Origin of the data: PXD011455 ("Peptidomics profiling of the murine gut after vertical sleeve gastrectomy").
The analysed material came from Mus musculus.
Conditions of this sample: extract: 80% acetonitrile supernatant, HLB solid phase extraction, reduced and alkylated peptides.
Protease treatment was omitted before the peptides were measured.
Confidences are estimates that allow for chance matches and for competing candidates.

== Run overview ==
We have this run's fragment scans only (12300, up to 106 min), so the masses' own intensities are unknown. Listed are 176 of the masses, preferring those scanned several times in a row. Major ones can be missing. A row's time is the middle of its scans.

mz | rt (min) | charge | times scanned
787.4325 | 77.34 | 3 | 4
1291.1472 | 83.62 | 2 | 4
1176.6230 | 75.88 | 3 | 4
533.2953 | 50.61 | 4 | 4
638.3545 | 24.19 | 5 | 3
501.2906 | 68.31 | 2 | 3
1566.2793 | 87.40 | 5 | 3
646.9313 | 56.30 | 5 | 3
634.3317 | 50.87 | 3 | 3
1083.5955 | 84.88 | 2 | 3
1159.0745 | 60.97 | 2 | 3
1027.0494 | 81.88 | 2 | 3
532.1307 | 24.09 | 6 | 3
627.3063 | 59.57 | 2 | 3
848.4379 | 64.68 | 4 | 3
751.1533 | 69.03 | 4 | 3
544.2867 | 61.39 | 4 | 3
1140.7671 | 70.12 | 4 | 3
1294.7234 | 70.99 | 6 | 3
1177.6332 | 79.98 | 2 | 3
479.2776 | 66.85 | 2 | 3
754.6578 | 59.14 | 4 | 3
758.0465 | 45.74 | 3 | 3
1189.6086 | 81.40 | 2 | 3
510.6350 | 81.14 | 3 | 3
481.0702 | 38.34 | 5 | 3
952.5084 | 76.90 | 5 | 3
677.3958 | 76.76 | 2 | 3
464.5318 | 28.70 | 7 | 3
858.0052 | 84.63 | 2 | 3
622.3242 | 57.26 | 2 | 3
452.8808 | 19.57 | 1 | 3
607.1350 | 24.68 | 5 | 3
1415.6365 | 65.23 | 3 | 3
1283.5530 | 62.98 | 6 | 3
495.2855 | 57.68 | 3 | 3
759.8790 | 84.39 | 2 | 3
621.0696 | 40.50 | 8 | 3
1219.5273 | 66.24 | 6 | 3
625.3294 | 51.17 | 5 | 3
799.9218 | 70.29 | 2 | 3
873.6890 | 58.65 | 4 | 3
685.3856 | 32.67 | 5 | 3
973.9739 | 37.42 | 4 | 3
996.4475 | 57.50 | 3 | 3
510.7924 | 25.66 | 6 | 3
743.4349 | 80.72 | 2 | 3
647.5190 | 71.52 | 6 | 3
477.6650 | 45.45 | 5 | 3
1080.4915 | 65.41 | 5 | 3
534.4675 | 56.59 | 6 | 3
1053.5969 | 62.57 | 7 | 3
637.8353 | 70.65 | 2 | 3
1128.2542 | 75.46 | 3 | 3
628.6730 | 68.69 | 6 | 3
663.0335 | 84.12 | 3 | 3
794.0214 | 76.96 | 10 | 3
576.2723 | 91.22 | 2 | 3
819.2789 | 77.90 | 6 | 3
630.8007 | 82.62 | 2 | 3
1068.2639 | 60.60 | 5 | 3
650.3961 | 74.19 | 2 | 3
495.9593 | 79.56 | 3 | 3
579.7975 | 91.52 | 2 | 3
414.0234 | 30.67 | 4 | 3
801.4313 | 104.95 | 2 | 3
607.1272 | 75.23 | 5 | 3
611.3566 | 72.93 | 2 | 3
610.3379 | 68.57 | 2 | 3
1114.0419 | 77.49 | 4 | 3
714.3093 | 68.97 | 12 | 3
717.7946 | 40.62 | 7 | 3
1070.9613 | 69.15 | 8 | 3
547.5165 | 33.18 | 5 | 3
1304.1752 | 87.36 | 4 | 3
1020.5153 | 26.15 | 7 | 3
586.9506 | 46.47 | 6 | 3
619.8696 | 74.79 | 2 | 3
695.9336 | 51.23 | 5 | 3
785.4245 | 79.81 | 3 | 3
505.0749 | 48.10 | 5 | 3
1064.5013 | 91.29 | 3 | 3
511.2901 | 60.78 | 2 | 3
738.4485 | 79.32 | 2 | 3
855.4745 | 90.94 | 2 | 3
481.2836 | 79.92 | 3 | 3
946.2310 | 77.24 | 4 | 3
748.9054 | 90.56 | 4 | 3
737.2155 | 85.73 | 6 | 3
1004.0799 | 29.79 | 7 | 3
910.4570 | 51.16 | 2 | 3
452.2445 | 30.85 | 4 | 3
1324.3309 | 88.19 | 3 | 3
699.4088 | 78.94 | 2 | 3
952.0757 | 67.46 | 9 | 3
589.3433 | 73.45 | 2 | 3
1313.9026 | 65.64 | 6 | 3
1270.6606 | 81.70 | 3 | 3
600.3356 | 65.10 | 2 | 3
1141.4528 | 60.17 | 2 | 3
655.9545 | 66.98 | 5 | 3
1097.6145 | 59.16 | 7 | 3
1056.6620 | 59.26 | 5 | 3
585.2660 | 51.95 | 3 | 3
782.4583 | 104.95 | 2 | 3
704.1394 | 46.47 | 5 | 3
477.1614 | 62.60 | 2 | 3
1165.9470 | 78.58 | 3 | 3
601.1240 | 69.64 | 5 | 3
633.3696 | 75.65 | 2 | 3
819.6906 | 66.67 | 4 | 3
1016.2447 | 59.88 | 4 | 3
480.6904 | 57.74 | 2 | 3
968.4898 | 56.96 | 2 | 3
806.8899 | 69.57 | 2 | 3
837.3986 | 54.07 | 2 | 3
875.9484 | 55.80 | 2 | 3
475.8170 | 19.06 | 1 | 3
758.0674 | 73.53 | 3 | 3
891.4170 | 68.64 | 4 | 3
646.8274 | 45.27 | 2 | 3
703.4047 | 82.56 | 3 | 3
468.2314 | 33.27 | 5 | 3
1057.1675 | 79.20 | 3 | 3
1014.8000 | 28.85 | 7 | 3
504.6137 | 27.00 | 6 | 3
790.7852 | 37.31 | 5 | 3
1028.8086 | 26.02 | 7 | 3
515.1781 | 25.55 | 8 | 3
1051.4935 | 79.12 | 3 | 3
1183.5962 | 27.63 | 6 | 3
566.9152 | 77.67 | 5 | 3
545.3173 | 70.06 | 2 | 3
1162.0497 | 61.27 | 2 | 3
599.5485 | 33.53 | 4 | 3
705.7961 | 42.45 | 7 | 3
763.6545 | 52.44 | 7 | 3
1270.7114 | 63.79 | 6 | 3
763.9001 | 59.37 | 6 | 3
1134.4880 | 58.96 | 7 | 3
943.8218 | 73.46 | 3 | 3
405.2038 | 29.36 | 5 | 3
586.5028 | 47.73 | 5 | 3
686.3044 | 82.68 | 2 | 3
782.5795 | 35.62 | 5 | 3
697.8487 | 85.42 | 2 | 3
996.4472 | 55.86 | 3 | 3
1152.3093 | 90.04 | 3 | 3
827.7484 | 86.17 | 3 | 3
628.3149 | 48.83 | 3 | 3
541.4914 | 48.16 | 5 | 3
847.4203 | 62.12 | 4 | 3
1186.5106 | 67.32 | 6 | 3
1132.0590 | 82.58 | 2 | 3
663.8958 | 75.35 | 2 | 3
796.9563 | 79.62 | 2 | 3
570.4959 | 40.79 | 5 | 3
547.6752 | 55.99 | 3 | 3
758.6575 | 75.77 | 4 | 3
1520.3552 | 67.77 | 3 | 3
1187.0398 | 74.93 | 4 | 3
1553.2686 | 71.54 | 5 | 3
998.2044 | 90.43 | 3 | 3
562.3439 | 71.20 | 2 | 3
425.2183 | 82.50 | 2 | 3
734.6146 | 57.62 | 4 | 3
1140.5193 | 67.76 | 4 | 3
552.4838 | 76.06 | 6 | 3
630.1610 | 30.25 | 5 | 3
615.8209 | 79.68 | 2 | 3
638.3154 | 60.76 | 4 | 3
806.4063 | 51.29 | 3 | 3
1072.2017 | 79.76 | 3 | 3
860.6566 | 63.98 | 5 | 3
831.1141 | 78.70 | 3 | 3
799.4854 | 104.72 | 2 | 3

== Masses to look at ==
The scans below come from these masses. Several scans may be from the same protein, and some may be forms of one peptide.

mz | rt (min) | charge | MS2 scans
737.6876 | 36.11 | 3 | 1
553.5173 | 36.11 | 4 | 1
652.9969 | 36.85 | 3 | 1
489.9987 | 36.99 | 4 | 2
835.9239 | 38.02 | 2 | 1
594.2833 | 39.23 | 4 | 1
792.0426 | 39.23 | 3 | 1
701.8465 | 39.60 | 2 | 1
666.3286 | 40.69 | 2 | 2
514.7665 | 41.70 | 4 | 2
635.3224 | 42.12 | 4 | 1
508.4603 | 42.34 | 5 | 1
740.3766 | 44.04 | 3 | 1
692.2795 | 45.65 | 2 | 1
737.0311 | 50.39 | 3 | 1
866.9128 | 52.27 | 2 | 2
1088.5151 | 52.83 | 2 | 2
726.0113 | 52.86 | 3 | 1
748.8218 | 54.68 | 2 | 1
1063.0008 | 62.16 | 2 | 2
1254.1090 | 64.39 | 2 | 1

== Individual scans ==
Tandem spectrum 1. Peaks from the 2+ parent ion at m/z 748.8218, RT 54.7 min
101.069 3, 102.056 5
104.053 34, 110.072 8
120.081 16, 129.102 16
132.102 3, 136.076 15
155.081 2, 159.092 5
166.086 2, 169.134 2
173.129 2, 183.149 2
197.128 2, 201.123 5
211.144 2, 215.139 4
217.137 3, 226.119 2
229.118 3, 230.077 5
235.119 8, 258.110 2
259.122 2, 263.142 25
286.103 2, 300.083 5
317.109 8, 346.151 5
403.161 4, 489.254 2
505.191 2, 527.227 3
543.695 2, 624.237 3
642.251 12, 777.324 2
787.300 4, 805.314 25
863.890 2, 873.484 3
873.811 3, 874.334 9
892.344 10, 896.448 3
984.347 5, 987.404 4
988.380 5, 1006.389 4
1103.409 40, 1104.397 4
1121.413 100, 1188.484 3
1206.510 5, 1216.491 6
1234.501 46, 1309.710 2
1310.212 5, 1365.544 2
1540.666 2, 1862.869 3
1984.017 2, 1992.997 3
Fragment annotation: 132.102 = y1 +L, 263.142 = y2 +M, 235.119 = b2 +HP, 527.227 = b4 +EY, 642.251 = b5 +D, 805.314 = b6 +Y, 403.161 = b6²⁺, 892.344 = b7 +S, 1006.389 = b8 +N, 1121.413 = b9 +D, 1234.501 = b10 +L, 1365.544 = b11 +M, 346.151 = b3-H2O, 624.237 = b5-H2O, 787.300 = b6-H2O, 874.334 = b7-H2O, 988.380 = b8-H2O, 1103.409 = b9-H2O, 1104.397 = b9-NH3, 1216.491 = b10-H2O, 777.324 = a6, 1206.510 = a10, 201.123 = internal DL-CO, 229.118 = internal DL, 230.077 = internal ND, 317.109 = internal SND, 505.191 = internal PEYD, 102.056 = E immonium, 104.053 = M immonium, 110.072 = H immonium, 136.076 = Y immonium
Leading candidate: HPEYDYSNDLML, probability 99%

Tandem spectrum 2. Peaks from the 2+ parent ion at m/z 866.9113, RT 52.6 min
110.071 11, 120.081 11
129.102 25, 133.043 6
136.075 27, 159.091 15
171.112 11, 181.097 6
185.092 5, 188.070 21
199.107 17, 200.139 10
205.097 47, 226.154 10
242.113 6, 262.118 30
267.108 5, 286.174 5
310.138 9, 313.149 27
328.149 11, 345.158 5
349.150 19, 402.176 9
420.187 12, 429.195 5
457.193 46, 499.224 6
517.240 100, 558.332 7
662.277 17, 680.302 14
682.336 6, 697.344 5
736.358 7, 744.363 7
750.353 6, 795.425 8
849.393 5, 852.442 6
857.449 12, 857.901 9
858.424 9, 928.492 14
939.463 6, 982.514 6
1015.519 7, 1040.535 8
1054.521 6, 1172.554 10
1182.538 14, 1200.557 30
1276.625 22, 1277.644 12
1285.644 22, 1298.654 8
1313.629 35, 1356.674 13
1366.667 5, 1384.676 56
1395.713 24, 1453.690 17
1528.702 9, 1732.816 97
Fragment annotation: 205.097 = y1 +W, 262.118 = y2 +G, 349.150 = y3 +S, 420.187 = y4 +A, 1276.625 = y12, 199.107 = b2 +PT, 328.149 = b3 +E, 457.193 = b4 +E, 682.336 = b6 +PK, 795.425 = b7 +L, 852.442 = b8 +G, 939.463 = b9 +S, 1040.535 = b10 +T, 1200.557 = b11 +C[Carbamidomethyl], 1313.629 = b12 +L, 1384.676 = b13 +A, 736.358 = b14²⁺ +S, 402.176 = y4-H2O, 181.097 = b2-H2O, 310.138 = b3-H2O, 1182.538 = b11-H2O, 1366.667 = b13-H2O, 1453.690 = b14-H2O, 171.112 = a2, 429.195 = a4, 1172.554 = a11, 1285.644 = a12, 1356.674 = a13, 857.901 = prec-H2O²⁺, 1732.816 = prec, 226.154 = internal PK, 345.158 = internal C[Carbamidomethyl]LA, 133.043 = C(cam) immonium, 159.091 = W immonium
Leading candidate: PTEEPKLGSTC[Carbamidomethyl]LASGW, probability 99%

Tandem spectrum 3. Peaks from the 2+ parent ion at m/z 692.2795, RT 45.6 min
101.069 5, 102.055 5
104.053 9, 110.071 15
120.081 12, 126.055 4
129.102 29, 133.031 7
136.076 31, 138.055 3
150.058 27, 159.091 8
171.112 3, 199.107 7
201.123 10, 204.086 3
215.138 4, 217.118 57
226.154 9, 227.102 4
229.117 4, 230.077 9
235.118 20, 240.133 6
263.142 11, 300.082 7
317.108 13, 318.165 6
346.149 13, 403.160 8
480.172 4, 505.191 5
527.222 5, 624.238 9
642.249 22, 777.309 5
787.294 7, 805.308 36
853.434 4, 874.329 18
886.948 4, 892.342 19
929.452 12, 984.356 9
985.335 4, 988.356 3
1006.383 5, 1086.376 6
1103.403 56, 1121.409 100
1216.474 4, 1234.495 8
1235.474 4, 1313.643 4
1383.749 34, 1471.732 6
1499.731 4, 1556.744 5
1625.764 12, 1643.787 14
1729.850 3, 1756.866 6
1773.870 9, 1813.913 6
Against scan 1, the neutral mass is about 113.08 Da lighter. The peaks in common include scan 1's b4, b5, b6, b6²⁺, b7, b8, b9 and b10. Shifted by that mass: scan 1's y2 to 150.058 (y1 here).
Fragment annotation: 150.058 = y1 +M, 263.142 = y2 +L, 235.118 = b2 +HP, 527.222 = b4 +EY, 642.249 = b5 +D, 805.308 = b6 +Y, 403.160 = b6²⁺, 892.342 = b7 +S, 1006.383 = b8 +N, 1121.409 = b9 +D, 1234.495 = b10 +L, 346.149 = b3-H2O, 624.238 = b5-H2O, 787.294 = b6-H2O, 874.329 = b7-H2O, 1103.403 = b9-H2O, 1216.474 = b10-H2O, 199.107 = internal PE-CO, 201.123 = internal DL-CO, 227.102 = internal PE, 229.117 = internal DL, 230.077 = internal ND, 317.108 = internal SND, 480.172 = internal DYSN, 505.191 = internal PEYD, 102.055 = E immonium, 104.053 = M immonium, 110.071 = H immonium, 136.076 = Y immonium
Leading candidate: HPEYDYSNDLM, probability 99%

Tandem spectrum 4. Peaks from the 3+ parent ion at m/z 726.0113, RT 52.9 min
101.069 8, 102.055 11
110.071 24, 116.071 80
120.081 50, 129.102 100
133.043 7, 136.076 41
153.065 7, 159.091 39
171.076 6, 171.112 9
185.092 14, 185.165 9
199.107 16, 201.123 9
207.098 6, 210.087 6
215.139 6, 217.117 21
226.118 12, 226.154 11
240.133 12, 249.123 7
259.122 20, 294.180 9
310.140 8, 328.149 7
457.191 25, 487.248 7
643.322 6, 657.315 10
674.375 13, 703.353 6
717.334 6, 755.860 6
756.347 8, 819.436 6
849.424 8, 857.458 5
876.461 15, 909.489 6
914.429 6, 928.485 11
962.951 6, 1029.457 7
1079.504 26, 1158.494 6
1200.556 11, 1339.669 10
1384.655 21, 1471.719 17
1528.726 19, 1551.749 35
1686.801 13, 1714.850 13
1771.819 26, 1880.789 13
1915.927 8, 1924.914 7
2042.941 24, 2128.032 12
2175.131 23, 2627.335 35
Against scan 2, the neutral mass is about 443.20 Da heavier. Shared peaks include scan 2's b2, b3, b4, b11 and b13.
Fragment annotation: 116.071 = y1 +P, 217.117 = y2 +T, 199.107 = b2 +PT, 328.149 = b3 +E, 457.191 = b4 +E, 1200.556 = b11, 657.315 = b12²⁺ +L, 1384.655 = b13 +A, 1471.719 = b14 +S, 1528.726 = b15 +G, 1771.819 = b17 +WG, 310.140 = b3-H2O, 755.860 = b15-H2O²⁺, 756.347 = b15-NH3²⁺, 2042.941 = b20-H2O, 171.112 = a2, 102.055 = E immonium, 133.043 = C(cam) immonium, 159.091 = W immonium
Leading candidate: PTEEPKLGSTC[Carbamidomethyl]LASGWGSTTP, probability 99%

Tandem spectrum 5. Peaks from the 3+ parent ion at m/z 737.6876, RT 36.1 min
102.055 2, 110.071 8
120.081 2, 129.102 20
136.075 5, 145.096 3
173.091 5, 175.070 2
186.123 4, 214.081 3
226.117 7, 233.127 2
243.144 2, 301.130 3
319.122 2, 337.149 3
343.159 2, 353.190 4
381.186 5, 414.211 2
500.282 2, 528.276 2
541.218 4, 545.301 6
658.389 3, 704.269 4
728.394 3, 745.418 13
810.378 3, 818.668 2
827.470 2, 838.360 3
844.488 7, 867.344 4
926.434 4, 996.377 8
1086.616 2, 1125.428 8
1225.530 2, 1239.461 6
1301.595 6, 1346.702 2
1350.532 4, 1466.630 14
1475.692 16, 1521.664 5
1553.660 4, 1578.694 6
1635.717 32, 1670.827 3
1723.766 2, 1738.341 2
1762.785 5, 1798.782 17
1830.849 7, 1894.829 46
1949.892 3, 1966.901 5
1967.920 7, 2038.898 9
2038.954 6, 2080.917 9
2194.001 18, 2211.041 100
Fragment annotation: 545.301 = y5, 658.389 = y6 +L, 745.418 = y7 +S, 844.488 = y8 +V, 1086.616 = y10 +NK, 1670.827 = y14, 1830.849 = y15 +C[Carbamidomethyl], 1967.920 = y16 +H, 2038.954 = y17 +A, 173.091 = b2 +TA, 381.186 = b4 +AH, 541.218 = b5 +C[Carbamidomethyl], 704.269 = b6 +Y, 867.344 = b7 +Y, 996.377 = b8 +E, 1125.428 = b9 +E, 1239.461 = b10 +N, 1466.630 = b12 +KV, 1553.660 = b13 +S, 1723.766 = b15 +LG, 926.434 = b16²⁺ +K, 343.159 = y3-NH3, 528.276 = y5-NH3, 728.394 = y7-NH3, 827.470 = y8-NH3, 1949.892 = y16-H2O, 226.117 = b3-H2O, 1350.532 = b11-NH3, 145.096 = a2, 353.190 = a4, 2211.041 = prec, 414.211 = internal GKNN, 102.055 = E immonium, 110.071 = H immonium, 136.075 = Y immonium
Leading candidate: TAAHC[Carbamidomethyl]YYEENKVSLGKNNL, probability 99%

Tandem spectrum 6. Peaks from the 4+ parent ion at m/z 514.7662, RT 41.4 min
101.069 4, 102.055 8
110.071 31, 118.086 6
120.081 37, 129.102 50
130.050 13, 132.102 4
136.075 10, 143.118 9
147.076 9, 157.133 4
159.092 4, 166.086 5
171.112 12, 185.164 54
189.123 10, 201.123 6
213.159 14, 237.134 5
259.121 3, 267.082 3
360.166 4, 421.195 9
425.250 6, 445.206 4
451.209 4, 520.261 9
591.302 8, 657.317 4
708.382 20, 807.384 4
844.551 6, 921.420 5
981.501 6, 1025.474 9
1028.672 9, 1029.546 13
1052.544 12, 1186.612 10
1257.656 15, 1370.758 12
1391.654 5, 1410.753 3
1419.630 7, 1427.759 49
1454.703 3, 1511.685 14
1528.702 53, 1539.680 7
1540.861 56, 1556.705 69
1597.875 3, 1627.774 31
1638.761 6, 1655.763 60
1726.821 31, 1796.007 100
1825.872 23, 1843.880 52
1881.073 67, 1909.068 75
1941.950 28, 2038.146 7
Fragment annotation: 118.086 = y1 +V, 189.123 = y2 +A, 425.250 = y4 +HV, 708.382 = y6 +PW, 1843.880 = y16, 213.159 = b2 +IV, 171.112 = y2-H2O, 1825.872 = y16-H2O, 185.164 = a2, 421.195 = internal PWH, 591.302 = internal PWHVA, 101.069 = Q immonium, 102.055 = E immonium, 110.071 = H immonium, 120.081 = F immonium, 159.092 = W immonium
Leading candidate: IVGGFKC[Carbamidomethyl]EKNSQPWHVAV, probability 90%

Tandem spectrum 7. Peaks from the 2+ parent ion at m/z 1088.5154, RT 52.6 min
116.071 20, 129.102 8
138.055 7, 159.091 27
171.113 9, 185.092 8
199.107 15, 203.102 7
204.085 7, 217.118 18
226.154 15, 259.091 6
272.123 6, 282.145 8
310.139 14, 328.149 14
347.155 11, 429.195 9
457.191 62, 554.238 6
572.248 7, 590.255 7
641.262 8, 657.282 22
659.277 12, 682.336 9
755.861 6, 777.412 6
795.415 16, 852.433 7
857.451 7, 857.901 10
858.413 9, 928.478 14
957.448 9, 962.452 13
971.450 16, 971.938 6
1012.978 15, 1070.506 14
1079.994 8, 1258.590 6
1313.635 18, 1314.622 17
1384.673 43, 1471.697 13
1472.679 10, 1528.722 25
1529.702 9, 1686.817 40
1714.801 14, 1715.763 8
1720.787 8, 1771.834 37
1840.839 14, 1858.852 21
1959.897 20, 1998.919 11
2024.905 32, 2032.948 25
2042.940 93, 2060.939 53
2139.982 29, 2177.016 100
Same neutral mass as scan 4, at another charge and at about the same time. Recurring here: that scan's b3, b4, b13, b14, b15, b17, y1 and y2.
Fragment annotation: 116.071 = y1 +P, 217.118 = y2 +T, 199.107 = b2 +PT, 328.149 = b3 +E, 457.191 = b4 +E, 554.238 = b5 +P, 682.336 = b6 +K, 795.415 = b7 +L, 852.433 = b8 +G, 1313.635 = b12, 1384.673 = b13 +A, 1471.697 = b14 +S, 1528.722 = b15 +G, 1714.801 = b16 +W, 857.901 = b16²⁺, 1771.834 = b17 +G, 1858.852 = b18 +S, 1959.897 = b19 +T, 2060.939 = b20 +T, 310.139 = b3-H2O, 777.412 = b7-H2O, 755.861 = b15-H2O²⁺, 1840.839 = b18-H2O, 971.450 = b19-H2O²⁺, 971.938 = b19-NH3²⁺, 2042.940 = b20-H2O, 171.113 = a2, 429.195 = a4, 2032.948 = a20, 1079.994 = prec-NH3²⁺, 185.092 = internal TT-H2O, 203.102 = internal TT, 226.154 = internal PK, 259.091 = internal EE, 347.155 = internal GSTT, 159.091 = W immonium
Leading candidate: PTEEPKLGSTC[Carbamidomethyl]LASGWGSTTP, probability 99%

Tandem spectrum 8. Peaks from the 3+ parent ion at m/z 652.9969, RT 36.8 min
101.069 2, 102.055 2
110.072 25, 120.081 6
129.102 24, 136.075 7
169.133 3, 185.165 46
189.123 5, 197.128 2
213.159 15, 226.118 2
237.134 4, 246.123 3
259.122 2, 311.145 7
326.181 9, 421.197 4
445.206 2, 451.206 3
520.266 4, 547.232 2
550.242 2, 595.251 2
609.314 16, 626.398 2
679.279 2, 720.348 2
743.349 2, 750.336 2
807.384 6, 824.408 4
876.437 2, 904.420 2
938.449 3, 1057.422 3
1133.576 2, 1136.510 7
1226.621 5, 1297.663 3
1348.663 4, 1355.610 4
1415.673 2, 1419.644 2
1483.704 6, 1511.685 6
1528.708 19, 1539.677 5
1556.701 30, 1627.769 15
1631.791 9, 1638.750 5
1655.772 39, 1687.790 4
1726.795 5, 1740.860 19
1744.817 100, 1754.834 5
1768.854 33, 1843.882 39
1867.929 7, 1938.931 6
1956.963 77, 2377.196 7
Relative to scan 6, this peptide measures about 99.07 Da lighter. Shared peaks include scan 6's b2. Moved by the same mass: that scan's y4 to 326.181 (y3 here), y6 to 609.314 (y5 here), y16 to 1744.817 (y15 here).
Fragment annotation: 189.123 = y2 +VA, 326.181 = y3 +H, 609.314 = y5 +PW, 824.408 = y7 +SQ, 938.449 = y8 +N, 1355.610 = y11 +C[Carbamidomethyl]EK, 1483.704 = y12 +K, 1687.790 = y14 +GF, 1744.817 = y15 +G, 1843.882 = y16 +V, 213.159 = b2 +IV, 1133.576 = b10, 1348.663 = b12 +SQ, 1631.791 = b14 +PW, 1768.854 = b15 +H, 1867.929 = b16 +V, 720.348 = y6-NH3, 807.384 = y7-NH3, 1726.795 = y15-H2O, 185.165 = a2, 1740.860 = a15, 1956.963 = prec, 226.118 = internal QP, 237.134 = internal HV, 421.197 = internal PWH, 520.266 = internal PWHV, 101.069 = Q immonium, 102.055 = E immonium, 110.072 = H immonium, 120.081 = F immonium
Leading candidate: IVGGFKC[Carbamidomethyl]EKNSQPWHVA, probability 99%

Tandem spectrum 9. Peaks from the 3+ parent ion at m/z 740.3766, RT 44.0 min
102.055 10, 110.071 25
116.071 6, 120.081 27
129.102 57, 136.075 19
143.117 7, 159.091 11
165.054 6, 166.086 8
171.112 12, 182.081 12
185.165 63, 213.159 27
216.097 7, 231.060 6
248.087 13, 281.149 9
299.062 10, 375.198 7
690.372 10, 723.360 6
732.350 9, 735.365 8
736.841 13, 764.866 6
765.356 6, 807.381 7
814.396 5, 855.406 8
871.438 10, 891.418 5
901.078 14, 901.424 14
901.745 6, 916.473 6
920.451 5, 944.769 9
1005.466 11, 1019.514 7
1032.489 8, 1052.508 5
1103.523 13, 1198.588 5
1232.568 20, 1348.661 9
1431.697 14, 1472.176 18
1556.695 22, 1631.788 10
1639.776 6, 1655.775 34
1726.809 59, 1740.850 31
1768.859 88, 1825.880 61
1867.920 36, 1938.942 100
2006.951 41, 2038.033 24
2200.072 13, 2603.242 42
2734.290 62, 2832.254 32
Against scan 6, the neutral mass is about 163.07 Da heavier. Recurring here: that scan's b2. Shifted by that mass: scan 6's y6 to 871.438 (y7 here), y16 to 2006.951 (y17 here).
Fragment annotation: 182.081 = y1 +Y, 281.149 = y2 +V, 871.438 = y7, 2006.951 = y17, 213.159 = b2 +IV, 1348.661 = b12, 723.360 = b13²⁺ +P, 1631.788 = b14 +W, 1768.859 = b15 +H, 1867.920 = b16 +V, 1938.942 = b17 +A, 2038.033 = b18 +V, 1019.514 = b18²⁺, 185.165 = a2, 1740.850 = a15, 143.117 = internal VA-CO, 171.112 = internal VA, 216.097 = internal SQ, 690.372 = internal PWHVAV, 102.055 = E immonium, 110.071 = H immonium, 120.081 = F immonium, 136.075 = Y immonium, 159.091 = W immonium
Leading candidate: IVGGFKC[Carbamidomethyl]EKNSQPWHVAVY, probability 90%

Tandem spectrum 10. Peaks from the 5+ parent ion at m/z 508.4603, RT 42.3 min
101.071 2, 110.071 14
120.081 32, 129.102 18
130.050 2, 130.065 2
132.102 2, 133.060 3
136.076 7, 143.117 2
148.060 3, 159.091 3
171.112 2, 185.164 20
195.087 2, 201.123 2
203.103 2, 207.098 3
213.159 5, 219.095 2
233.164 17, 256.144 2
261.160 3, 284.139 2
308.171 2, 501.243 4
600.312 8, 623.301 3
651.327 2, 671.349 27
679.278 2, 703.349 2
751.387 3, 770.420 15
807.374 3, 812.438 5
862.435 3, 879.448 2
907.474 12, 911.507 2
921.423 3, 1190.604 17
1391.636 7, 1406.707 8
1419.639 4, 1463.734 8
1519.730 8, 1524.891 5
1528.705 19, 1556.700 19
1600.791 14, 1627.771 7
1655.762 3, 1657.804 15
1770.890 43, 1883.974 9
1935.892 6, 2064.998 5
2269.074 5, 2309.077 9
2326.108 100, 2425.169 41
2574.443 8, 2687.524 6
Relative to scan 9, the neutral mass is about 319.16 Da heavier. Recurring here: that scan's b2. Shifted by that mass: scan 9's y1 to 501.243 (y3 here), y2 to 600.312 (y4 here), y7 to 1190.604 (y9 here), y17 to 2326.108 (y19 here).
Fragment annotation: 501.243 = y3 +YRY, 600.312 = y4 +V, 671.349 = y5 +A, 770.420 = y6 +V, 907.474 = y7 +H, 1190.604 = y9 +PW, 703.349 = y11²⁺ +SQ, 1519.730 = y12 +N, 2064.998 = y16, 2269.074 = y18 +GF, 2326.108 = y19 +G, 2425.169 = y20 +V, 213.159 = b2 +IV, 651.327 = y10-NH3²⁺, 2309.077 = y19-NH3, 185.164 = a2, 143.117 = internal VA-CO, 171.112 = internal VA, 256.144 = internal PW-CO, 284.139 = internal PW, 308.171 = internal HVA, 101.071 = Q immonium, 110.071 = H immonium, 120.081 = F immonium, 136.076 = Y immonium, 159.091 = W immonium
Leading candidate: IVGGFKC[Carbamidomethyl]EKNSQPWHVAVYRY, probability 99%

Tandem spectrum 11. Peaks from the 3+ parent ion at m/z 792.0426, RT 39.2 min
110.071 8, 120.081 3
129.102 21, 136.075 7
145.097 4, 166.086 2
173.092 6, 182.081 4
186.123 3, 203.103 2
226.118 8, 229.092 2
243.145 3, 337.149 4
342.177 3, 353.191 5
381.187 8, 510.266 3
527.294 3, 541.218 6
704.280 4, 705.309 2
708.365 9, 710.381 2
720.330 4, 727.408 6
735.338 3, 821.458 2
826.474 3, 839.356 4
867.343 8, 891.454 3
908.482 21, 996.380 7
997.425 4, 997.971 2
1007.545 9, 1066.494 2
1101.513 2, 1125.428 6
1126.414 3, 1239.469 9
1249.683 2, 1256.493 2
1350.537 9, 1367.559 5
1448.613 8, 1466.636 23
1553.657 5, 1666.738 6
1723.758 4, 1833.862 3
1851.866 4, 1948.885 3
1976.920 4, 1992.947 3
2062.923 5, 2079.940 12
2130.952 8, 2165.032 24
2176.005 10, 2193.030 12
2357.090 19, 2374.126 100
Compared with scan 5, the neutral mass is about 163.07 Da heavier. Recurring here: that scan's b6, b7, b8, b9, b10, b12, b13 and b15. Shifted by that mass: scan 5's y5 to 708.365 (y6 here), y6 to 821.458 (y7 here), y7 to 908.482 (y8 here), y8 to 1007.545 (y9 here), y10 to 1249.683 (y11 here).
Fragment annotation: 182.081 = y1 +Y, 708.365 = y6, 821.458 = y7 +L, 908.482 = y8 +S, 1007.545 = y9 +V, 1249.683 = y11 +NK, 2130.952 = y17, 1101.513 = y18²⁺ +A, 173.092 = b2 +TA, 381.187 = b4 +AH, 541.218 = b5 +C[Carbamidomethyl], 704.280 = b6 +Y, 867.343 = b7 +Y, 996.380 = b8 +E, 1125.428 = b9 +E, 1239.469 = b10 +N, 1367.559 = b11 +K, 1466.636 = b12 +V, 1553.657 = b13 +S, 1666.738 = b14 +L, 1723.758 = b15 +G, 1851.866 = b16 +K, 2079.940 = b18 +NN, 2193.030 = b19 +L, 891.454 = y8-NH3, 1976.920 = y16-NH3, 226.118 = b3-H2O, 1350.537 = b11-NH3, 1448.613 = b12-H2O, 1833.862 = b16-H2O, 1948.885 = b17-NH3, 2062.923 = b18-NH3, 2176.005 = b19-NH3, 145.097 = a2, 353.191 = a4, 2165.032 = a19, 186.123 = internal GK, 229.092 = internal NN, 243.145 = internal NK, 342.177 = internal NNL, 110.071 = H immonium, 136.075 = Y immonium
Leading candidate: TAAHC[Carbamidomethyl]YYEENKVSLGKNNLY, probability 99%

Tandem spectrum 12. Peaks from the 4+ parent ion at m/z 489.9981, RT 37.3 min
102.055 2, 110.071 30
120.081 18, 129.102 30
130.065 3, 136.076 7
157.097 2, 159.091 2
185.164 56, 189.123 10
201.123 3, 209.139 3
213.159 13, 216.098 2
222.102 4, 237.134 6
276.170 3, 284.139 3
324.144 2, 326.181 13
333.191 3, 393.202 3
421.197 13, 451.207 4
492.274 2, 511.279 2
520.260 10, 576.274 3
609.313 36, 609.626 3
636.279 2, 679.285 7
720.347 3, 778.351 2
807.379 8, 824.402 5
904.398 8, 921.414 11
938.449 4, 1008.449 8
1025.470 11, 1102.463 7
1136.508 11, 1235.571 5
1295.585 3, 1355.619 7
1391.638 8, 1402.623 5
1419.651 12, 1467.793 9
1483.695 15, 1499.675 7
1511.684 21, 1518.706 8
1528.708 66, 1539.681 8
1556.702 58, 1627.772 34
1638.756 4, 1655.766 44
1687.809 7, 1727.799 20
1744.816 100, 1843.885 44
Same neutral mass as scan 8, at another charge and at about the same time. Recurring here: that scan's y5, y7, y8, y11, y12, y14, y15 and y16.
Fragment annotation: 189.123 = y2 +VA, 326.181 = y3 +H, 609.313 = y5 +PW, 824.402 = y7 +SQ, 938.449 = y8 +N, 1355.619 = y11 +C[Carbamidomethyl]EK, 1483.695 = y12 +K, 1687.809 = y14 +GF, 1744.816 = y15 +G, 1843.885 = y16 +V, 213.159 = b2 +IV, 720.347 = y6-NH3, 807.379 = y7-NH3, 921.414 = y8-NH3, 1727.799 = y15-NH3, 185.164 = a2, 129.102 = internal VG-CO, 157.097 = internal VG, 209.139 = internal HV-CO, 216.098 = internal SQ, 237.134 = internal HV, 276.170 = internal FK, 284.139 = internal PW, 324.144 = internal WH, 333.191 = internal GFK, 421.197 = internal PWH, 102.055 = E immonium, 110.071 = H immonium, 120.081 = F immonium, 159.091 = W immonium
Leading candidate: IVGGFKC[Carbamidomethyl]EKNSQPWHVA, probability 99%

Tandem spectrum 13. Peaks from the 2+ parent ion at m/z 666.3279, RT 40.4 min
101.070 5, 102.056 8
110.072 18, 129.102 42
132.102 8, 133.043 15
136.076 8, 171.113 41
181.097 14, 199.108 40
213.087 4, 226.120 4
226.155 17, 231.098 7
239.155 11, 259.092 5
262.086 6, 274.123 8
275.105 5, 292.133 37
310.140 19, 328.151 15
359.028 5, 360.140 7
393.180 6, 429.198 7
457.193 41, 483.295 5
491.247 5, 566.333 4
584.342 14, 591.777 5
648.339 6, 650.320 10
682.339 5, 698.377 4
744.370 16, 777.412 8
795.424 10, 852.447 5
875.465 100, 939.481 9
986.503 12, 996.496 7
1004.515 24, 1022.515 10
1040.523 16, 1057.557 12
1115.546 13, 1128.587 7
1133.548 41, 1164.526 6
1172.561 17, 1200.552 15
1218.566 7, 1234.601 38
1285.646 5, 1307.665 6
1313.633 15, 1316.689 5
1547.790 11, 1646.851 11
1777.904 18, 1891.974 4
Against scan 2, this peptide measures about 401.17 Da lighter. The peaks in common include scan 2's b3, b4, b6, b7, b8, b9, b10 and b11. Moved by the same mass: that scan's y12 to 875.465 (y8 here).
Fragment annotation: 132.102 = y1 +L, 292.133 = y2 +C[Carbamidomethyl], 393.180 = y3 +T, 650.320 = y6 +LGS, 875.465 = y8 +PK, 1004.515 = y9 +E, 1133.548 = y10 +E, 1234.601 = y11 +T, 199.108 = b2 +PT, 328.151 = b3 +E, 457.193 = b4 +E, 682.339 = b6 +PK, 795.424 = b7 +L, 852.447 = b8 +G, 939.481 = b9 +S, 1040.523 = b10 +T, 1200.552 = b11 +C[Carbamidomethyl], 274.123 = y2-H2O, 986.503 = y9-H2O, 1115.546 = y10-H2O, 181.097 = b2-H2O, 310.140 = b3-H2O, 777.412 = b7-H2O, 1022.515 = b10-H2O, 591.777 = b11-H2O²⁺, 171.113 = a2, 429.198 = a4, 1172.561 = a11, 213.087 = internal TE-H2O, 226.155 = internal PK, 231.098 = internal TE, 259.092 = internal EE, 262.086 = internal TC[Carbamidomethyl], 360.140 = internal TEE, 483.295 = internal PKLGS, 584.342 = internal PKLGST, 102.056 = E immonium, 133.043 = C(cam) immonium
Leading candidate: PTEEPKLGSTC[Carbamidomethyl]L, probability 99%

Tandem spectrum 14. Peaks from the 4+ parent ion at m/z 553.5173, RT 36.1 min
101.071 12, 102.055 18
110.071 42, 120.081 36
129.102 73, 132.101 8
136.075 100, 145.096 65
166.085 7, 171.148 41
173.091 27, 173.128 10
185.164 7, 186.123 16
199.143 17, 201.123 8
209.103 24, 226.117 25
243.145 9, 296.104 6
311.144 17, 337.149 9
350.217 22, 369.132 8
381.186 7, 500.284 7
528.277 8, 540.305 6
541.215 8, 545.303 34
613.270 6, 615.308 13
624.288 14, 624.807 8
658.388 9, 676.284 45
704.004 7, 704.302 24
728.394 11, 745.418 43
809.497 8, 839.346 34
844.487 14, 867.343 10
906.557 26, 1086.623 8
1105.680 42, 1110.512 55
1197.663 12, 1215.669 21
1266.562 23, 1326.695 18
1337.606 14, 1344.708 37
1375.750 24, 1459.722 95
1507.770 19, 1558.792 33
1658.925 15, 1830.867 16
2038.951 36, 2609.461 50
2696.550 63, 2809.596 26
The same neutral mass as scan 5, at another charge and at about the same time. Recurring here: scan 5's b7, y5, y6, y7, y8, y10, y15 and y17.
Fragment annotation: 132.101 = y1 +L, 545.303 = y5, 658.388 = y6 +L, 745.418 = y7 +S, 844.487 = y8 +V, 1086.623 = y10 +NK, 1215.669 = y11 +E, 1344.708 = y12 +E, 1507.770 = y13 +Y, 1830.867 = y15 +C[Carbamidomethyl]Y, 2038.951 = y17 +AH, 704.004 = y18³⁺ +A, 173.091 = b2 +TA, 381.186 = b4 +AH, 541.215 = b5 +C[Carbamidomethyl], 867.343 = b7 +YY, 528.277 = y5-NH3, 728.394 = y7-NH3, 1197.663 = y11-H2O, 1326.695 = y12-H2O, 226.117 = b3-H2O, 145.096 = a2, 839.346 = a7, 369.132 = internal AHC[Carbamidomethyl], 102.055 = E immonium, 110.071 = H immonium, 136.075 = Y immonium
Leading candidate: TAAHC[Carbamidomethyl]YYEENKVSLGKNNL, probability 99%

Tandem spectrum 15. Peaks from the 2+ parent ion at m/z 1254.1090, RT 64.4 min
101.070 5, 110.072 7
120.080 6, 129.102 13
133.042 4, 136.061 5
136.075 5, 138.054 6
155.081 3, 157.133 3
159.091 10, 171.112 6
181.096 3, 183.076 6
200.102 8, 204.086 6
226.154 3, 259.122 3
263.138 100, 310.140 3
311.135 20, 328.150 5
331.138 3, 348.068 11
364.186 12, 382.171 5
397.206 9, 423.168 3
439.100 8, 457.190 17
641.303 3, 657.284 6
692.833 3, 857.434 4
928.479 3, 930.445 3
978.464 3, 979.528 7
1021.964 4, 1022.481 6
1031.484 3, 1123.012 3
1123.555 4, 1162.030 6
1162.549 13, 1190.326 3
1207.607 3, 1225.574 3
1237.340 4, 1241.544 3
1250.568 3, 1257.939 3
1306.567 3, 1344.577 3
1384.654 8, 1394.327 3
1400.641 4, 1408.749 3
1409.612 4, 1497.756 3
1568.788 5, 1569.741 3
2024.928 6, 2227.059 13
Fragment annotation: 263.138 = y2 +PF, 364.186 = y3 +T, 1123.555 = y11, 1162.030 = y22²⁺, 641.303 = b6, 979.528 = b9 +PKL, 1384.654 = b13, 692.833 = b13²⁺, 1497.756 = b14 +L, 1568.788 = b15 +A, 978.464 = b19²⁺, 1021.964 = b20²⁺ +S, 1123.012 = b22²⁺ +TT, 1207.607 = b12-NH3, 2024.928 = b20-H2O, 2227.059 = b22-H2O, 1162.549 = b23-H2O²⁺, 157.133 = a2, 171.112 = internal LG, 226.154 = internal PK, 331.138 = internal SGW, 457.190 = internal PTEE, 120.080 = F immonium, 133.042 = C(cam) immonium, 159.091 = W immonium
Leading candidate: ALPTEEPKLGSTC[Carbamidomethyl]LASGWGSTTPF, probability 90%

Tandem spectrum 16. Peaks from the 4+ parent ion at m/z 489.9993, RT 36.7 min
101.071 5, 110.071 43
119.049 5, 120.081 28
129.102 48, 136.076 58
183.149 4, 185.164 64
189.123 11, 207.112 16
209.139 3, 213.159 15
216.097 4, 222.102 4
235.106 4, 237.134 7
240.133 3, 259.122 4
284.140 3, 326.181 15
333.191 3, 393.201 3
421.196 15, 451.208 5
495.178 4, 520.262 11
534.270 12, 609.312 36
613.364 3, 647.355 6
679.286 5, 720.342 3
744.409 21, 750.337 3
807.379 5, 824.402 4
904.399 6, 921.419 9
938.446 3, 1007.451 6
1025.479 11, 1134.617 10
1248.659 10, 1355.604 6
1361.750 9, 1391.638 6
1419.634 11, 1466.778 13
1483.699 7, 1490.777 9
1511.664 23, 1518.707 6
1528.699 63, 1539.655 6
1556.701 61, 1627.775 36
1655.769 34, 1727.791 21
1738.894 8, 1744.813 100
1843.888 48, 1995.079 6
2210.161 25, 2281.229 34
The same neutral mass as scan 8, in a different charge state and at about the same time. Shared peaks include that scan's y3, y5, y7, y8, y11, y12, y15 and y16.
Fragment annotation: 189.123 = y2 +VA, 326.181 = y3 +H, 609.312 = y5 +PW, 824.402 = y7 +SQ, 938.446 = y8 +N, 1355.604 = y11 +C[Carbamidomethyl]EK, 1483.699 = y12 +K, 1744.813 = y15 +GGF, 1843.888 = y16 +V, 213.159 = b2 +IV, 720.342 = y6-NH3, 807.379 = y7-NH3, 921.419 = y8-NH3, 1727.791 = y15-NH3, 185.164 = a2, 333.191 = internal GFK, 421.196 = internal PWH, 520.262 = internal PWHV, 101.071 = Q immonium, 110.071 = H immonium, 120.081 = F immonium
Leading candidate: IVGGFKC[Carbamidomethyl]EKNSQPWHVA, probability 99%

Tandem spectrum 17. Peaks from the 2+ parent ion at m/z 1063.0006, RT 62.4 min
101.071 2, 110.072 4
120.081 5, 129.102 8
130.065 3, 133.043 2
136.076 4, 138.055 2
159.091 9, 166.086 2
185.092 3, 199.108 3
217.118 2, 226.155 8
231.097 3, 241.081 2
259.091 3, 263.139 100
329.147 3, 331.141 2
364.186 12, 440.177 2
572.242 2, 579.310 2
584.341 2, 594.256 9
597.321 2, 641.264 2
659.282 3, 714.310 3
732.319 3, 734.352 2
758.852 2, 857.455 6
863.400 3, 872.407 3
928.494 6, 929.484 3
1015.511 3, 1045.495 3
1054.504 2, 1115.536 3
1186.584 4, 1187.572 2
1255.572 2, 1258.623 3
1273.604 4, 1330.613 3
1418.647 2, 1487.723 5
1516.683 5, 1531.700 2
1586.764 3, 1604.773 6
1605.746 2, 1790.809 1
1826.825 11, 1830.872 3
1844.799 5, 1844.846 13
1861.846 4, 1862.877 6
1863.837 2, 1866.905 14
Against scan 15, this peptide measures about 382.22 Da lighter. Shared peaks include that scan's y2 and y3. Moved by the same mass: that scan's b6 to 259.091 (b2 here), b9 to 597.321 (b5 here), b14 to 1115.536 (b10 here), b15 to 1186.584 (b11 here).
Fragment annotation: 166.086 = y1 +F, 263.139 = y2 +P, 364.186 = y3 +T, 1866.905 = y18, 259.091 = b2 +EE, 597.321 = b5 +PKL, 1115.536 = b10, 1186.584 = b11 +A, 1273.604 = b12 +S, 1330.613 = b13 +G, 1516.683 = b14 +W, 758.852 = b14²⁺, 1862.877 = b18, 241.081 = b2-H2O, 579.310 = b5-H2O, 872.407 = b17-H2O²⁺, 1844.846 = b18-H2O, 231.097 = a2, 199.108 = internal TP, 226.155 = internal PK, 331.141 = internal SGW, 584.341 = internal PKLGST, 120.081 = F immonium, 133.043 = C(cam) immonium, 159.091 = W immonium
Leading candidate: EEPKLGSTC[Carbamidomethyl]LASGWGSTTPF, probability 99%

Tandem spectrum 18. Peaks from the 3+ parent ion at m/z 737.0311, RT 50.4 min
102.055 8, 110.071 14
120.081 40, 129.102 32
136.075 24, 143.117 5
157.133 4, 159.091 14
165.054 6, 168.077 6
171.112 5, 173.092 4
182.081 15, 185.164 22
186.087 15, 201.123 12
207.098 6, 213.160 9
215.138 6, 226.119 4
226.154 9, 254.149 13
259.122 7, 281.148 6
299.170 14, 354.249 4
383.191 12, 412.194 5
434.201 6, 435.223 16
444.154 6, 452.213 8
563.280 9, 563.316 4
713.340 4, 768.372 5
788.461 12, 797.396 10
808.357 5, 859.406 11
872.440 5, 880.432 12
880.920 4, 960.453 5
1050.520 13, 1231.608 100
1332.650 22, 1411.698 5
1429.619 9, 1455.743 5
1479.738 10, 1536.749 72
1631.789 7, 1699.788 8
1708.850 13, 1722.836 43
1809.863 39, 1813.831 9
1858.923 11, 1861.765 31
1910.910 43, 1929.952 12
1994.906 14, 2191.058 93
Fragment annotation: 182.081 = y1 +Y, 281.148 = y2 +V, 435.223 = y4 +PG, 563.316 = y5 +K, 788.461 = y7 +PK, 1231.608 = y11, 1332.650 = y12 +T, 1479.738 = y13 +F, 1536.749 = y14 +G, 1722.836 = y15 +W, 1809.863 = y16 +S, 1910.910 = y17 +T, 186.087 = b2 +QG, 299.170 = b3 +I, 168.077 = b2-H2O, 383.191 = b4-NH3, 859.406 = b8-H2O, 960.453 = b9-H2O, 143.117 = internal GI-CO, 171.112 = internal GI, 215.138 = internal IT, 226.154 = internal PK, 254.149 = internal PGV, 354.249 = internal PKK, 444.154 = internal PC[Carbamidomethyl]GE, 102.055 = E immonium, 120.081 = F immonium, 136.075 = Y immonium, 159.091 = W immonium
Leading candidate: QGITSWGFTPC[Carbamidomethyl]GEPKKPGVY, probability 99%

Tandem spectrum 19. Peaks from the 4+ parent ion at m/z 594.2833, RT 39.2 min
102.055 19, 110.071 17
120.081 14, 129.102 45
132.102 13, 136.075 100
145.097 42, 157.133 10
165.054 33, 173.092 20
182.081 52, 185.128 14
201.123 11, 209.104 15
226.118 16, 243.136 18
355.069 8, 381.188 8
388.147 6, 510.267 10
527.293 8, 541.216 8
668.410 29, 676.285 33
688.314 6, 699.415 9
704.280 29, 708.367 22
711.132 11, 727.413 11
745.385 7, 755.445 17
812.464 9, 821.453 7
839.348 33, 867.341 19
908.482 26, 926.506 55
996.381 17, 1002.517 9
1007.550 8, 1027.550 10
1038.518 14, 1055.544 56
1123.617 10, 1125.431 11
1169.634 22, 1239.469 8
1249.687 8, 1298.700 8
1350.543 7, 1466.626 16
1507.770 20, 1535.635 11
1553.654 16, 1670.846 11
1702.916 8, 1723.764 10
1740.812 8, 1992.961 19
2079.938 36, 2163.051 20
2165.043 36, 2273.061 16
The same neutral mass as scan 11, in a different charge state and at about the same time. Shared peaks include that scan's b15, b18, y1, y6, y7, y8, y9 and y11.
Fragment annotation: 182.081 = y1 +Y, 708.367 = y6, 821.453 = y7 +L, 908.482 = y8 +S, 1007.550 = y9 +V, 1249.687 = y11 +NK, 1507.770 = y13 +EE, 1670.846 = y14 +Y, 2273.061 = y19, 173.092 = b2 +TA, 381.188 = b4 +AH, 541.216 = b5 +C[Carbamidomethyl], 704.280 = b6 +Y, 867.341 = b7 +Y, 996.381 = b8 +E, 1125.431 = b9 +E, 1239.469 = b10 +N, 1466.626 = b12 +KV, 1553.654 = b13 +S, 1723.764 = b15 +LG, 2079.938 = b18 +KNN, 745.385 = y13-H2O²⁺, 226.118 = b3-H2O, 1350.543 = b11-NH3, 145.097 = a2, 676.285 = a6, 839.348 = a7, 201.123 = internal SL, 209.104 = internal AH, 102.055 = E immonium, 110.071 = H immonium, 136.075 = Y immonium
Leading candidate: TAAHC[Carbamidomethyl]YYEENKVSLGKNNLY, probability 99%

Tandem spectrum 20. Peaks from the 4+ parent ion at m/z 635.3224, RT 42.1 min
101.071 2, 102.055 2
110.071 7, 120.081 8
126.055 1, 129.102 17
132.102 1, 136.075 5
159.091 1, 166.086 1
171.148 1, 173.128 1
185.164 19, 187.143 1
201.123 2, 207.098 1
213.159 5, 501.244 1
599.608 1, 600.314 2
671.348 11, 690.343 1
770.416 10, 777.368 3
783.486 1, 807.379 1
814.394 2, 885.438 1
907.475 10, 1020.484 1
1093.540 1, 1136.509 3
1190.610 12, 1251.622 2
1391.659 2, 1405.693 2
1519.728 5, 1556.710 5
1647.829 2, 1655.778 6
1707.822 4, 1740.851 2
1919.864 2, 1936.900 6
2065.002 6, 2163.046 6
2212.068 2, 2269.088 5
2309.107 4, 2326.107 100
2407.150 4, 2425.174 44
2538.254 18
Same neutral mass as scan 10, in a different charge state and at about the same time. Recurring here: scan 10's y6, y7, y9, y12, y16, y18, y19 and y20.
Fragment annotation: 501.244 = y3 +YRY, 600.314 = y4 +V, 671.348 = y5 +A, 770.416 = y6 +V, 907.475 = y7 +H, 1190.610 = y9 +PW, 1405.693 = y11 +SQ, 1519.728 = y12 +N, 1647.829 = y13 +K, 1936.900 = y15 +C[Carbamidomethyl]E, 2065.002 = y16 +K, 2212.068 = y17 +F, 2269.088 = y18 +G, 2326.107 = y19 +G, 2425.174 = y20 +V, 213.159 = b2 +IV, 1919.864 = y15-NH3, 2407.150 = y20-H2O, 185.164 = a2, 2538.254 = prec, 101.071 = Q immonium, 102.055 = E immonium, 110.071 = H immonium, 120.081 = F immonium, 136.075 = Y immonium, 159.091 = W immonium
Leading candidate: IVGGFKC[Carbamidomethyl]EKNSQPWHVAVYRY, probability 99%

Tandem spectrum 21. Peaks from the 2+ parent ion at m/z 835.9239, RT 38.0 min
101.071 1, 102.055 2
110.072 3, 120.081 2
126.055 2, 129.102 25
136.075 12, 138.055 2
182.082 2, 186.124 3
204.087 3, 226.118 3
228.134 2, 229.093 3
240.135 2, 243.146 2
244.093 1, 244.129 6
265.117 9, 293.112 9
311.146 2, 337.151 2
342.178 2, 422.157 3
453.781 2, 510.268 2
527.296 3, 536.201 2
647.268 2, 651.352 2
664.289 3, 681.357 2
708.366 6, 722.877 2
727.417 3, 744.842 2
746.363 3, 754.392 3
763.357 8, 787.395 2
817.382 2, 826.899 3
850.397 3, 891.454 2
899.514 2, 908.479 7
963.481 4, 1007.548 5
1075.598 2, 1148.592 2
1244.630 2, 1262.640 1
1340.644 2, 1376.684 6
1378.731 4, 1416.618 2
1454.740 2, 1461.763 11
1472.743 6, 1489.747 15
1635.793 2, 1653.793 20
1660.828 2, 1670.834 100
Relative to scan 19, this peptide measures about 703.27 Da lighter. The peaks in common include scan 19's y1, y6, y8 and y9. Shifted by that mass: scan 19's b8 to 293.112 (b2 here), b9 to 422.157 (b3 here), b10 to 536.201 (b4 here), b12 to 763.357 (b6 here), b13 to 850.397 (b7 here).
Fragment annotation: 182.082 = y1 +Y, 651.352 = y5, 708.366 = y6 +G, 908.479 = y8 +SL, 1007.548 = y9 +V, 1378.731 = y12 +ENK, 754.392 = y13²⁺ +E, 293.112 = b2 +YE, 422.157 = b3 +E, 536.201 = b4 +N, 664.289 = b5 +K, 763.357 = b6 +V, 850.397 = b7 +S, 963.481 = b8 +L, 1148.592 = b10 +GK, 1262.640 = b11 +N, 1376.684 = b12 +N, 1489.747 = b13 +L, 891.454 = y8-NH3, 681.357 = y12-NH3²⁺, 647.268 = b5-NH3, 1244.630 = b11-H2O, 1472.743 = b13-NH3, 265.117 = a2, 1461.763 = a13, 1670.834 = prec, 342.178 = internal NNL, 102.055 = E immonium, 136.075 = Y immonium
Leading candidate: YEENKVSLGKNNLY, probability 99%

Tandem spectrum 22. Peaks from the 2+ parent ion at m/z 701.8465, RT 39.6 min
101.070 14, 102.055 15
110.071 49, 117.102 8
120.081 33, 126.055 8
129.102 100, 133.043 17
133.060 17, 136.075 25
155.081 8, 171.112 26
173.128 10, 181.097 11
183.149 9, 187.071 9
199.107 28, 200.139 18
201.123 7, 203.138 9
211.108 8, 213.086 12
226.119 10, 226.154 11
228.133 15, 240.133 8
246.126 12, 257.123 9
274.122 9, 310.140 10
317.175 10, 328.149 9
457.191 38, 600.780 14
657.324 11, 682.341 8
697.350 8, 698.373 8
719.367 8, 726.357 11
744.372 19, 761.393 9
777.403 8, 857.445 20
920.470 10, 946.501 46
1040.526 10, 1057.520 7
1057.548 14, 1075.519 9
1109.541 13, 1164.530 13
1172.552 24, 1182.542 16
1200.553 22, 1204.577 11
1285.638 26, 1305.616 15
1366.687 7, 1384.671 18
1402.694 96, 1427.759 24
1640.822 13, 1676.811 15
Against scan 13, this peptide measures about 71.04 Da heavier. The peaks in common include scan 13's b2, b3, b4, b6, b10 and b11. Shifted by that mass: scan 13's y1 to 203.138 (y2 here), y8 to 946.501 (y9 here), y10 to 1204.577 (y11 here).
Fragment annotation: 203.138 = y2 +LA, 946.501 = y9, 1204.577 = y11 +EE, 199.107 = b2 +PT, 328.149 = b3 +E, 457.191 = b4 +E, 682.341 = b6 +PK, 1040.526 = b10, 1200.553 = b11 +C[Carbamidomethyl], 600.780 = b11²⁺, 657.324 = b12²⁺ +L, 181.097 = b2-H2O, 310.140 = b3-H2O, 1182.542 = b11-H2O, 171.112 = a2, 1172.552 = a11, 102.055 = E immonium, 133.043 = C(cam) immonium
Leading candidate: PTEEPKLGSTC[Carbamidomethyl]LA, probability 99%

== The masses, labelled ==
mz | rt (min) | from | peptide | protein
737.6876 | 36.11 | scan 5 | TAAHC[Carbamidomethyl]YYEENKVSLGKNNL | Klk1b9
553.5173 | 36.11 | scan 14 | TAAHC[Carbamidomethyl]YYEENKVSLGKNNL | Klk1b9
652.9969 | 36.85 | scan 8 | IVGGFKC[Carbamidomethyl]EKNSQPWHVA | Klk1b9 (or a close relative)
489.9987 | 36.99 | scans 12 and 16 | IVGGFKC[Carbamidomethyl]EKNSQPWHVA | Klk1b9 (or a close relative)
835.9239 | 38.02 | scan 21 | YEENKVSLGKNNLY | Klk1b9
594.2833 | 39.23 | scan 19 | TAAHC[Carbamidomethyl]YYEENKVSLGKNNLY | Klk1b9
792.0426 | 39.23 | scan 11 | TAAHC[Carbamidomethyl]YYEENKVSLGKNNLY | Klk1b9
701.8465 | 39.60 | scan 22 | PTEEPKLGSTC[Carbamidomethyl]LA | Klk1b9 (or a close relative)
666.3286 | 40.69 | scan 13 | PTEEPKLGSTC[Carbamidomethyl]L | Klk1b9 (or a close relative)
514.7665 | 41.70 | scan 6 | IVGGFKC[Carbamidomethyl]EKNSQPWHVAV | Klk1b9 (or a close relative)
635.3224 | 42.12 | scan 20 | IVGGFKC[Carbamidomethyl]EKNSQPWHVAVYRY | Klk1b9 (or a close relative)
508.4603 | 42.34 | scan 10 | IVGGFKC[Carbamidomethyl]EKNSQPWHVAVYRY | Klk1b9 (or a close relative)
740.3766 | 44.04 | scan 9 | IVGGFKC[Carbamidomethyl]EKNSQPWHVAVY | Klk1b9 (or a close relative)
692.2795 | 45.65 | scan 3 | HPEYDYSNDLM | Klk1b9
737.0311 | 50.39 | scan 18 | QGITSWGFTPC[Carbamidomethyl]GEPKKPGVY | Klk1b9
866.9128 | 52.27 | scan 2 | PTEEPKLGSTC[Carbamidomethyl]LASGW | Klk1b9 (or a close relative)
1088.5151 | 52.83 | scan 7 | PTEEPKLGSTC[Carbamidomethyl]LASGWGSTTP | Klk1b9 (or a close relative)
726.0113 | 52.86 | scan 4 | PTEEPKLGSTC[Carbamidomethyl]LASGWGSTTP | Klk1b9 (or a close relative)
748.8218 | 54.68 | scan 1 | HPEYDYSNDLML | Klk1b9
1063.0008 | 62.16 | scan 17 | EEPKLGSTC[Carbamidomethyl]LASGWGSTTPF | Klk1b9
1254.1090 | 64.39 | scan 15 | ALPTEEPKLGSTC[Carbamidomethyl]LASGWGSTTPF | Klk1b9

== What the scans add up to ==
- Scans 1, 2, 3, 4, 5, 6, 7, 8, 9, 10, 11, 12, 13, 14, 15, 16, 17, 18, 19, 20, 21 and 22: 16 peptides of Kallikrein 1-related peptidase b9 (Klk1b9, P15949). These scans cover residues 25-45, 62-81, 112-123, 140-163 and 224-243 of its 261 residues. 8 of the peptides could also come from a close relative.